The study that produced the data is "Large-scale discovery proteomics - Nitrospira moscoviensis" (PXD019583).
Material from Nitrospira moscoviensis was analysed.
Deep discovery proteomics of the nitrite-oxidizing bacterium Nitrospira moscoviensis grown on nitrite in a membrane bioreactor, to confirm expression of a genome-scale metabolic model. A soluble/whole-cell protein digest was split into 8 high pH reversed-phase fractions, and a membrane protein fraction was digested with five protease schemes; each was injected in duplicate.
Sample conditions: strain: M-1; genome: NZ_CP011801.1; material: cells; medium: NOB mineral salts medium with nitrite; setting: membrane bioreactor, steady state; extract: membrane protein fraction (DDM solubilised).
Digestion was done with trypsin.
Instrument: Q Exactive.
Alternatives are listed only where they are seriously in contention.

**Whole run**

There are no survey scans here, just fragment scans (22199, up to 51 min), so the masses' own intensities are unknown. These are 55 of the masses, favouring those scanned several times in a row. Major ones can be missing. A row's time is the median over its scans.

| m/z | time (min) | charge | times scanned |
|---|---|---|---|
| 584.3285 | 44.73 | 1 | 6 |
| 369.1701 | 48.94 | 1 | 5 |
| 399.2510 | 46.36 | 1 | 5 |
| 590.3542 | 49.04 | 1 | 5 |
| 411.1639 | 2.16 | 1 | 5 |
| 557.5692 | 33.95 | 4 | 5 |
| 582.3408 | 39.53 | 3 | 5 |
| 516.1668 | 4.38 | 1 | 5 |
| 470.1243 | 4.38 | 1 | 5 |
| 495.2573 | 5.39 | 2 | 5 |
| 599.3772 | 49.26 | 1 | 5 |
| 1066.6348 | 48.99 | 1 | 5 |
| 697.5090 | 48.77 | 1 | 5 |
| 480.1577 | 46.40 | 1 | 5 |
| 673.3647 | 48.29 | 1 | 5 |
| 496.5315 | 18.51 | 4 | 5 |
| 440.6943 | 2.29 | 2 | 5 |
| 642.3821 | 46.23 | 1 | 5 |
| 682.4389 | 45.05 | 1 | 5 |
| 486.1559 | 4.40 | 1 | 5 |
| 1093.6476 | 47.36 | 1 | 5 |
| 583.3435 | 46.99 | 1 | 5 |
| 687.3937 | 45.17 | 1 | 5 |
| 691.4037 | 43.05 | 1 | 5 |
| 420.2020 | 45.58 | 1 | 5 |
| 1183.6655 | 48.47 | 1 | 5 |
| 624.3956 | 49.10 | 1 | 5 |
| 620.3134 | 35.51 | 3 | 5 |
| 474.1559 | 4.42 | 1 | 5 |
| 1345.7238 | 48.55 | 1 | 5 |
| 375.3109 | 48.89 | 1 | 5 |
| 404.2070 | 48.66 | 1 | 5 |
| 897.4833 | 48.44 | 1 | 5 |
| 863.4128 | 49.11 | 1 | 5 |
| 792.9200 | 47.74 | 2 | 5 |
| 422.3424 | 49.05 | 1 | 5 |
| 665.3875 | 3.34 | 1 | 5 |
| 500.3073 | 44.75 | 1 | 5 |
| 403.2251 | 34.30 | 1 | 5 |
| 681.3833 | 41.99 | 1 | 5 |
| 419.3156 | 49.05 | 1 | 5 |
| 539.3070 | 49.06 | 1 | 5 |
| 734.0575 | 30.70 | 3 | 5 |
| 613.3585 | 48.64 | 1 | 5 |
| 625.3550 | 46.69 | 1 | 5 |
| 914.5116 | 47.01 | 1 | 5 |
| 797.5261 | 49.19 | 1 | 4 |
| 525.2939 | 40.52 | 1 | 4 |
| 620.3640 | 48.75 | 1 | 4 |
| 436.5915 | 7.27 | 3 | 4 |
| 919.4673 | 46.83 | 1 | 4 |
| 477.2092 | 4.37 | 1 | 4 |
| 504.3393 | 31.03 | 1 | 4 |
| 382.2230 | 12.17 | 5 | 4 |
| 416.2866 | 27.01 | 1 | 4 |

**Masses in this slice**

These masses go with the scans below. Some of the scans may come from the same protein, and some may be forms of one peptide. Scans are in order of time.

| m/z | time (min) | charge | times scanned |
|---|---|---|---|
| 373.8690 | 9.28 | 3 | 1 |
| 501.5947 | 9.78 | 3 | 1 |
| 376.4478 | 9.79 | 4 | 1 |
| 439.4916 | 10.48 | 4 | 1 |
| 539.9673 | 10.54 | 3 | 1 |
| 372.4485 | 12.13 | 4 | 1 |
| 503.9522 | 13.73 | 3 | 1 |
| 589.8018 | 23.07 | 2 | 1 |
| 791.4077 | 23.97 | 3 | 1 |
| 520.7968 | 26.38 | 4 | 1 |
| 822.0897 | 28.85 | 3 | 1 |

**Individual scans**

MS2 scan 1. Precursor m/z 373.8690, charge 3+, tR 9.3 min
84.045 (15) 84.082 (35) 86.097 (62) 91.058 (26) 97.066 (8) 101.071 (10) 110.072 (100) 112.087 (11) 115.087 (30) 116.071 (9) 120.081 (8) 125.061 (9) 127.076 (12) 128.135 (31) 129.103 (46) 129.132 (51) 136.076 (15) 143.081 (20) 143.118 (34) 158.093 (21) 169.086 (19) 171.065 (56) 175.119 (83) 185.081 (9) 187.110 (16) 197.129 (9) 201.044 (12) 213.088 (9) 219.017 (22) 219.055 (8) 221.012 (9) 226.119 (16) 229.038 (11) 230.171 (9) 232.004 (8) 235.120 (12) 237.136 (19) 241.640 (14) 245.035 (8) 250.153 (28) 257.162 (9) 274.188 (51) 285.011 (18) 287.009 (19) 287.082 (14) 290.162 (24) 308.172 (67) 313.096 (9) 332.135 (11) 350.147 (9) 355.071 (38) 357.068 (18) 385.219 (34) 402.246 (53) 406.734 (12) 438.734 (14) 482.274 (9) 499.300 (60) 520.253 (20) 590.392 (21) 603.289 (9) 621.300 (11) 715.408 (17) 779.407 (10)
Putative peptide: AVHPDTPQVR (confidence 99%)
From: 50S ribosomal protein L30 (rpmD, A0A0K2GAL7)
Ions assigned: 175.119 is y1, 274.188 is y2, 402.246 is y3, 499.300 is y4, 250.153 is y4^2+, 308.172 is b3, 520.253 is b5, 621.300 is b6, 158.093 is y1-NH3, 257.162 is y2-NH3, 385.219 is y3-NH3, 482.274 is y4-NH3, 241.640 is y4-NH3^2+, 290.162 is b3-H2O, 603.289 is b6-H2O, 143.118 is a2, 213.088 is internal-PD, 226.119 is internal-PQ, 235.120 is internal-HP, 237.136 is internal-VH, 350.147 is internal-HPD, 84.045 is Q-NH3 immonium, 101.071 is Q immonium, 110.072 is H immonium, 112.087 is R-NH3 immonium

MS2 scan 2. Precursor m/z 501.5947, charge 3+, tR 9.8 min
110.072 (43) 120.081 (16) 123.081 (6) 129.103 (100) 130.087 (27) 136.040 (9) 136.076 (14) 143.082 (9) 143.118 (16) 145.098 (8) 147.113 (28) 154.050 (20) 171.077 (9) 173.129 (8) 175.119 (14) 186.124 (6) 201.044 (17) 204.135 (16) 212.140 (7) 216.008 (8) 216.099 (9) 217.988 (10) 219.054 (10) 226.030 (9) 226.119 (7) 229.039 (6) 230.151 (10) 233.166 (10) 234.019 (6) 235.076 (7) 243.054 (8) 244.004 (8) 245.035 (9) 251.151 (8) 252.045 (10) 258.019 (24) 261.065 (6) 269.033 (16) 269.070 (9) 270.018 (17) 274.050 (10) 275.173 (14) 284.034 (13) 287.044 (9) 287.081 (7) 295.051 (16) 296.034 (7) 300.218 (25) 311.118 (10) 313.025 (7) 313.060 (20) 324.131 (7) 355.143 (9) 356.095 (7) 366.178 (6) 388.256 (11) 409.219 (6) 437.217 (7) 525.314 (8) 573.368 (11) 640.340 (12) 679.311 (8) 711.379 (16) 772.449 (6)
Putative peptide: SM[Oxidation]TKSQIADHLAGK (confidence 99%)
From: Viral histone-like protein (hupB, A0A0K2GIF8)
Ions assigned: 147.113 is y1, 204.135 is y2, 275.173 is y3, 388.256 is y4, 525.314 is y5, 640.340 is y6, 711.379 is y7, 235.076 is b2, 679.311 is b6, 129.103 is y1-H2O, 130.087 is y1-NH3, 186.124 is y2-H2O, 171.077 is b2-CH4SO, 324.131 is internal-ADH, 366.178 is internal-DHL, 437.217 is internal-IADH, 110.072 is H immonium

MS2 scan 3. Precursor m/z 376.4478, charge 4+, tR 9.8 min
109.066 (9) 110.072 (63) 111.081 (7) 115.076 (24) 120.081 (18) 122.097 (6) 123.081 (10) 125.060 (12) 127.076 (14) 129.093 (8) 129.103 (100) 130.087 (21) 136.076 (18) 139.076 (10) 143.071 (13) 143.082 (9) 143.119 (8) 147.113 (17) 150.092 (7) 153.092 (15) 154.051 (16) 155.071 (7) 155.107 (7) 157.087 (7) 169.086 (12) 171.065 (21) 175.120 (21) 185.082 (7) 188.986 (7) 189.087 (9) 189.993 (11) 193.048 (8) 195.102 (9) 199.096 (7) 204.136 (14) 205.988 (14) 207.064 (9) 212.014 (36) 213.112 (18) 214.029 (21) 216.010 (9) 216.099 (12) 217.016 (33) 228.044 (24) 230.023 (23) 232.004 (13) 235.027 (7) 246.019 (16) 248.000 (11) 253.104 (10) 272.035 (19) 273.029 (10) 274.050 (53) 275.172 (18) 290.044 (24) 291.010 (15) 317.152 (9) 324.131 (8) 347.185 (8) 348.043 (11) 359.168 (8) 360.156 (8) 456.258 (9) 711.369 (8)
Same neutral mass as scan 2, in a different charge state and at about the same time. Recurring here: that scan's y1, y2, y3 and y7.
Putative peptide: SM[Oxidation]TKSQIADHLAGK (confidence 90%)
From: Viral histone-like protein (hupB, A0A0K2GIF8)
Ions assigned: 147.113 is y1, 204.136 is y2, 275.172 is y3, 711.369 is y7, 347.185 is y10^3+, 129.103 is y1-H2O, 130.087 is y1-NH3, 110.072 is H immonium

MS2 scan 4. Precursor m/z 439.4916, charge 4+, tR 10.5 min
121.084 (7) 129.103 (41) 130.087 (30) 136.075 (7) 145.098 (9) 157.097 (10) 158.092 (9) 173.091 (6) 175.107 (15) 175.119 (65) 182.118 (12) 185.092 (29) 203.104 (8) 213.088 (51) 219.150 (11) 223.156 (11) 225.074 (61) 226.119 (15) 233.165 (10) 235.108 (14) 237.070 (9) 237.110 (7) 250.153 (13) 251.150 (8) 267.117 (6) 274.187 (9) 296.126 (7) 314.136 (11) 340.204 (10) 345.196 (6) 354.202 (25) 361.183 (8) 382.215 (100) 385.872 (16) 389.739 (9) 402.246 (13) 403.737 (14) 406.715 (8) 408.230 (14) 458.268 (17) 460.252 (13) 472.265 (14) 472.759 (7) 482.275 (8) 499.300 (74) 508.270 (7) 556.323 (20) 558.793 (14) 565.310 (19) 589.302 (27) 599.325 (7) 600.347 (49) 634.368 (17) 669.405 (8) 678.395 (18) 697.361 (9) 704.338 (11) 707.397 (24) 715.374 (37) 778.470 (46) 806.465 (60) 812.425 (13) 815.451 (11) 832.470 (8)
Relative to scan 1, the neutral mass is about 635.35 Da heavier. Recurring here: that scan's y1, y2, y3, y4 and y4^2+.
Putative peptide: HIRQTAVHPDTPQVR (confidence 99%)
From: 50S ribosomal protein L30 (rpmD, A0A0K2GAL7)
Ions assigned: 175.119 is y1, 274.187 is y2, 402.246 is y3, 499.300 is y4, 250.153 is y4^2+, 600.347 is y5, 715.374 is y6, 812.425 is y7, 406.715 is y7^2+, 251.150 is b2, 707.397 is b6, 354.202 is b6^2+, 806.465 is b7, 403.737 is b7^2+, 472.265 is b8^2+, 385.872 is b10^3+, 158.092 is y1-NH3, 482.275 is y4-NH3, 697.361 is y6-H2O, 345.196 is b6-H2O^2+, 223.156 is a2, 778.470 is a7, 296.126 is internal-PDT-H2O, 314.136 is internal-PDT

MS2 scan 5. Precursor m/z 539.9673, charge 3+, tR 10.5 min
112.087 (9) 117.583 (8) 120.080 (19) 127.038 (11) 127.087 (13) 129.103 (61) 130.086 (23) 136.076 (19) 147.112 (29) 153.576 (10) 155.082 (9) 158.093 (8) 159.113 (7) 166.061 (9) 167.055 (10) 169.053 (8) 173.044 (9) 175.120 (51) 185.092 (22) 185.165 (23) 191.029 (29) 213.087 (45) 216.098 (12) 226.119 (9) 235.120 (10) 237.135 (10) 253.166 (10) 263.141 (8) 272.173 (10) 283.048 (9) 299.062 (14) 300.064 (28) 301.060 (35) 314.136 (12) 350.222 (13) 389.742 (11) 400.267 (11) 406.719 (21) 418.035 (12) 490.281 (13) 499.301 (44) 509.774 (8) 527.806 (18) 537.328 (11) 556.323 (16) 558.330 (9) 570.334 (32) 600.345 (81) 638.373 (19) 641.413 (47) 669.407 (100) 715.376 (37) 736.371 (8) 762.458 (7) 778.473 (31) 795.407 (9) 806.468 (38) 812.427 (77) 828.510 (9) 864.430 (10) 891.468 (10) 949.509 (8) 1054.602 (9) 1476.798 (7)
Compared with scan 4, the neutral mass is about 137.06 Da lighter. Recurring here: scan 4's y1, y5, y6, y7 and y7^2+. Shifted by that mass: scan 4's b6 to 570.334 (b5 here), b7 to 669.407 (b6 here).
Putative peptide: IRQTAVHPDTPQVR (confidence 99%)
From: 50S ribosomal protein L30 (rpmD, A0A0K2GAL7)
Ions assigned: 175.120 is y1, 600.345 is y5, 715.376 is y6, 812.427 is y7, 406.719 is y7^2+, 499.301 is b4, 570.334 is b5, 669.407 is b6, 806.468 is b7, 509.774 is b9^2+, 158.093 is y1-NH3, 795.407 is y7-NH3, 253.166 is b2-NH3, 127.087 is b2-NH3^2+, 641.413 is a6, 778.473 is a7, 314.136 is internal-PDT, 112.087 is R-NH3 immonium

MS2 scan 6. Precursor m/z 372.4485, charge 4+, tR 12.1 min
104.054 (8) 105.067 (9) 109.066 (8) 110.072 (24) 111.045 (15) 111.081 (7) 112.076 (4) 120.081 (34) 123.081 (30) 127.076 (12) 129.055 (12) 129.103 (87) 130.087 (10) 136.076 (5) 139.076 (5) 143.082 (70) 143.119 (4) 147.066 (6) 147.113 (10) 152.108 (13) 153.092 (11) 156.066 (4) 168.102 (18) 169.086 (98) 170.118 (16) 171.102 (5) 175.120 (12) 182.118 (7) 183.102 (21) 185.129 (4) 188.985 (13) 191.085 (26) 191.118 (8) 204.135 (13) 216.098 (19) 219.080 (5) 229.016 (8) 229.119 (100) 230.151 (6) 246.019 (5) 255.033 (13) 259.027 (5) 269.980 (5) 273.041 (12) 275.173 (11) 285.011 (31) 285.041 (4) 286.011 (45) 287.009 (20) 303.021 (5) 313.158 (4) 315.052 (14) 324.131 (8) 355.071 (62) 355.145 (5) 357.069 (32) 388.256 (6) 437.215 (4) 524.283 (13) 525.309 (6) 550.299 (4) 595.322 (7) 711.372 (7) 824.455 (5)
Against scan 3, this peptide measures about 16.00 Da lighter. The peaks in common include that scan's y1, y2, y3 and y7.
Putative peptide: SMTKSQIADHLAGK (confidence 90%)
From: Viral histone-like protein (hupB, A0A0K2GIF8)
Ions assigned: 147.113 is y1, 204.135 is y2, 275.173 is y3, 388.256 is y4, 525.309 is y5, 711.372 is y7, 824.455 is y8, 219.080 is b2, 129.103 is y1-H2O, 130.087 is y1-NH3, 216.098 is b4-NH3^2+, 191.085 is a2, 104.054 is M immonium, 110.072 is H immonium

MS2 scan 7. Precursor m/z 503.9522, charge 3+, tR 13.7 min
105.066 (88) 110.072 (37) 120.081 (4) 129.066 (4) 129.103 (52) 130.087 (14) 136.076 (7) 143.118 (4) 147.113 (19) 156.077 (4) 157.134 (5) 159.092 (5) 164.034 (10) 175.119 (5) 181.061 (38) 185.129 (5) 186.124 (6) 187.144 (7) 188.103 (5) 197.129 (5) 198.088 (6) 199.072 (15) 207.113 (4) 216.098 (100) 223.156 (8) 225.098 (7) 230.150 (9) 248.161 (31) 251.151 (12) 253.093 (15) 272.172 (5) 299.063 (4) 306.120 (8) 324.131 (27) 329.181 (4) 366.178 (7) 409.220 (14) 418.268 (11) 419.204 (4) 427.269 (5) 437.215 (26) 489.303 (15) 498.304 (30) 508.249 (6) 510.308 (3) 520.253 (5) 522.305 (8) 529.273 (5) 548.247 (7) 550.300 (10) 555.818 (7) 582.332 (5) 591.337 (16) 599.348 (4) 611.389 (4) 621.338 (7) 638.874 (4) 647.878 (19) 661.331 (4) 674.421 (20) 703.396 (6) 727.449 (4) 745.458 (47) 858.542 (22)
Putative peptide: SQIADHLAGKAGITK (confidence 99%)
From: Viral histone-like protein (hupB, A0A0K2GIF8)
Ions assigned: 147.113 is y1, 248.161 is y2, 418.268 is y4, 489.303 is y5, 674.421 is y7, 745.458 is y8, 858.542 is y9, 498.304 is y10^2+, 555.818 is y11^2+, 591.337 is y12^2+, 647.878 is y13^2+, 216.098 is b2, 329.181 is b3, 129.103 is y1-H2O, 130.087 is y1-NH3, 230.150 is y2-H2O, 727.449 is y8-H2O, 582.332 is y12-H2O^2+, 638.874 is y13-H2O^2+, 703.396 is y14-NH3^2+, 198.088 is b2-H2O, 199.072 is b2-NH3, 188.103 is a2, 129.066 is internal-AG, 157.134 is internal-IA-CO, 185.129 is internal-IA, 186.124 is internal-GK, 223.156 is internal-HL-CO, 225.098 is internal-DH-CO, 251.151 is internal-HL, 253.093 is internal-DH, 324.131 is internal-ADH, 366.178 is internal-DHL, 437.215 is internal-IADH, 110.072 is H immonium

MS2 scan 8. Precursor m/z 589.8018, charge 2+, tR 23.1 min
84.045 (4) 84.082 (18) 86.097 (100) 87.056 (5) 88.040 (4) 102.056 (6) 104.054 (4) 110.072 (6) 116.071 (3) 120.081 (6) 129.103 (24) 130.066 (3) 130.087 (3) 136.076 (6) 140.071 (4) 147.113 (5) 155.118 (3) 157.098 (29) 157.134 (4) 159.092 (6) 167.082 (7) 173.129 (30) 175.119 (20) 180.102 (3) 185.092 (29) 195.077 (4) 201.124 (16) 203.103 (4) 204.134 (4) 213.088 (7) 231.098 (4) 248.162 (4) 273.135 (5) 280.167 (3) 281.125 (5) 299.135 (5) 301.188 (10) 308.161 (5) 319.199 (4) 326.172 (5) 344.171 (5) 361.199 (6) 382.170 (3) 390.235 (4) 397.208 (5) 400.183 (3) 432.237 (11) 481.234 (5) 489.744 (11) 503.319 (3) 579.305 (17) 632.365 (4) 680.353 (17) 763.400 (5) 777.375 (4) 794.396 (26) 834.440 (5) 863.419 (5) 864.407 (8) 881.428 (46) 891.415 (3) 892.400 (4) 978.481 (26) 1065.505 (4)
Putative peptide: ISPSNTFAWR (confidence 99%)
From: Outer membrane protein beta-barrel domain-containing protein (NITMOv2_0306, A0A0K2G798)
Ions assigned: 175.119 is y1, 361.199 is y2, 432.237 is y3, 579.305 is y4, 680.353 is y5, 794.396 is y6, 881.428 is y7, 978.481 is y8, 489.744 is y8^2+, 1065.505 is y9, 201.124 is b2, 344.171 is y2-NH3, 777.375 is y6-NH3, 863.419 is y7-H2O, 864.407 is y7-NH3, 280.167 is b3-H2O, 173.129 is a2, 157.098 is internal-SP-CO, 167.082 is internal-SP-H2O, 185.092 is internal-SP, 281.125 is internal-PSN-H2O, 299.135 is internal-PSN, 400.183 is internal-PSNT, 86.097 is L/I immonium, 87.056 is N immonium, 120.081 is F immonium, 159.092 is W immonium

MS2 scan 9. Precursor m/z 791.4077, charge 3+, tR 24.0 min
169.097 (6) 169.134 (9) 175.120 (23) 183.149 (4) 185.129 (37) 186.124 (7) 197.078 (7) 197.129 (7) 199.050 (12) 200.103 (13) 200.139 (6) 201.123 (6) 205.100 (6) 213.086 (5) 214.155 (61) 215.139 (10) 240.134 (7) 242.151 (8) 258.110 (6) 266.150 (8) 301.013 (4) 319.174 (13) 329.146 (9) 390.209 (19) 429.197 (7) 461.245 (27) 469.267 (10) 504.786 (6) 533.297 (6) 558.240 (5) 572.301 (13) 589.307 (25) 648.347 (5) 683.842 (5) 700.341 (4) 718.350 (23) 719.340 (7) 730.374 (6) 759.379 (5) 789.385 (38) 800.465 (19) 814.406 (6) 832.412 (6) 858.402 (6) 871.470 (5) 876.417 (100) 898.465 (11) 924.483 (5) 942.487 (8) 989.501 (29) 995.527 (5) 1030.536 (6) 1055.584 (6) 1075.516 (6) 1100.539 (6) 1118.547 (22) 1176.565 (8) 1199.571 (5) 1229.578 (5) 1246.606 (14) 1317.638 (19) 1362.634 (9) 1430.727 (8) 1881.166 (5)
Putative peptide: unassigned

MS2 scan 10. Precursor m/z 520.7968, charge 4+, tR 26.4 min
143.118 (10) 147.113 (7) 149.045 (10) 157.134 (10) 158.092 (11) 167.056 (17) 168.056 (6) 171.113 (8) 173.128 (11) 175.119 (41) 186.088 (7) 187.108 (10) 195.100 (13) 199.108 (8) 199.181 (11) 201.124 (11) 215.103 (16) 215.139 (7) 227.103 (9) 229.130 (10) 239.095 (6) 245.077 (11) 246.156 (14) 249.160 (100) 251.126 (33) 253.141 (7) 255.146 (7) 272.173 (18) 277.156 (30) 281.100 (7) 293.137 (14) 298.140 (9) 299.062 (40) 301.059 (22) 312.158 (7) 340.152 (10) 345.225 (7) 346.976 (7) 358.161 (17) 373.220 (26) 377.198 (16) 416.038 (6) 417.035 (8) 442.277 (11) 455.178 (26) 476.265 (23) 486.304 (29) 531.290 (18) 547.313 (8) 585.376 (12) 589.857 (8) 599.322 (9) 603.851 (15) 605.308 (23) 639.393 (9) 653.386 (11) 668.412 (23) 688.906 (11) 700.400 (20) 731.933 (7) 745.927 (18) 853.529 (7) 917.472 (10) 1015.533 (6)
Putative peptide: VAIRLDPAKTPEAIEVMAR (confidence 90%)
From: HEAT repeat domain-containing protein (NITMOv2_2409, A0A0K2GD76)
Ions assigned: 175.119 is y1, 246.156 is y2, 377.198 is y3, 476.265 is y4, 605.308 is y5, 1015.533 is y9, 171.113 is b2, 668.412 is b6, 158.092 is y1-NH3, 229.130 is y2-NH3, 143.118 is a2

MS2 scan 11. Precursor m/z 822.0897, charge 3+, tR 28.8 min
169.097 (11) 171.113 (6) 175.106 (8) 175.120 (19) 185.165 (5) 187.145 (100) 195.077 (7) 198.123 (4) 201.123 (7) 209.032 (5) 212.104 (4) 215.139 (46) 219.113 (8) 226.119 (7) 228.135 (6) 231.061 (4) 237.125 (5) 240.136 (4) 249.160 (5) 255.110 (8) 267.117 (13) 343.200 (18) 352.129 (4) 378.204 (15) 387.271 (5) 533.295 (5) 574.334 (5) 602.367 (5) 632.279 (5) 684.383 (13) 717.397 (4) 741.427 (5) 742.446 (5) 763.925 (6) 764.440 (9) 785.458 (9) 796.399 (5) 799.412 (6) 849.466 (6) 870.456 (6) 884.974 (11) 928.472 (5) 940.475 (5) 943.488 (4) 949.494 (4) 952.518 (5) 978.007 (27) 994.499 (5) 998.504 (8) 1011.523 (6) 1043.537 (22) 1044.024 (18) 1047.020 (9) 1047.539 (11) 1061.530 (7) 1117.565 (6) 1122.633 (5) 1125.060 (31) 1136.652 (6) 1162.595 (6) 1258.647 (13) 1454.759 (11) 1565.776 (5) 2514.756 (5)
Putative peptide: TLYMGEASRPFLVQADRGGAPAGV via the M+1 peak (confidence 99%)
From: Putative Small-conductance mechanosensitive ion channel (NITMOv2_3885, A0A0K2GI23)
Ions assigned: 175.106 is y2, 343.200 is y4, 684.383 is y8, 799.412 is y9, 870.456 is y10, 998.504 is y11, 1454.759 is y15, 849.466 is y17^2+, 884.974 is y18^2+, 949.494 is y19^2+, 978.007 is y20^2+, 1043.537 is y21^2+, 1125.060 is y22^2+, 215.139 is b2, 378.204 is b3, 228.135 is y3-H2O, 940.475 is y19-H2O^2+, 187.145 is a2, 169.097 is internal-AP, 226.119 is internal-GAP, 240.136 is internal-APA

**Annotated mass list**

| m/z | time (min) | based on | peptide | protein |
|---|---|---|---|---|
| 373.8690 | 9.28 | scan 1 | AVHPDTPQVR | rpmD |
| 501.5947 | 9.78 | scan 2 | SM[Oxidation]TKSQIADHLAGK | hupB |
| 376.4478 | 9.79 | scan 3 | SM[Oxidation]TKSQIADHLAGK | hupB |
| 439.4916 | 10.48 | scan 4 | HIRQTAVHPDTPQVR | rpmD |
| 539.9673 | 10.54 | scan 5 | IRQTAVHPDTPQVR | rpmD |
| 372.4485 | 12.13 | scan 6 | SMTKSQIADHLAGK | hupB |
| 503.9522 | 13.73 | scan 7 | SQIADHLAGKAGITK | hupB |
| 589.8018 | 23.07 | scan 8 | ISPSNTFAWR | Outer membrane protein beta-barrel domain-containing protein (A0A0K2G798) |
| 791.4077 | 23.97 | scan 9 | unassigned | - |
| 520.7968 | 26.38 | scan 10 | VAIRLDPAKTPEAIEVMAR | HEAT repeat domain-containing protein (A0A0K2GD76) |
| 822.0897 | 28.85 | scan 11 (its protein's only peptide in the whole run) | TLYMGEASRPFLVQADRGGAPAGV via the M+1 peak | Putative Small-conductance mechanosensitive ion channel (A0A0K2GI23) (rests on one peptide) |

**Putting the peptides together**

- Scans 1, 4 and 5: 3 peptides of 50S ribosomal protein L30 (rpmD, A0A0K2GAL7). These scans cover residues 43-57 of its 72 residues.
- Scans 2, 3, 6 and 7: 2 peptides of Viral histone-like protein (hupB, A0A0K2GIF8). These scans cover residues 4-22 of its 96 residues.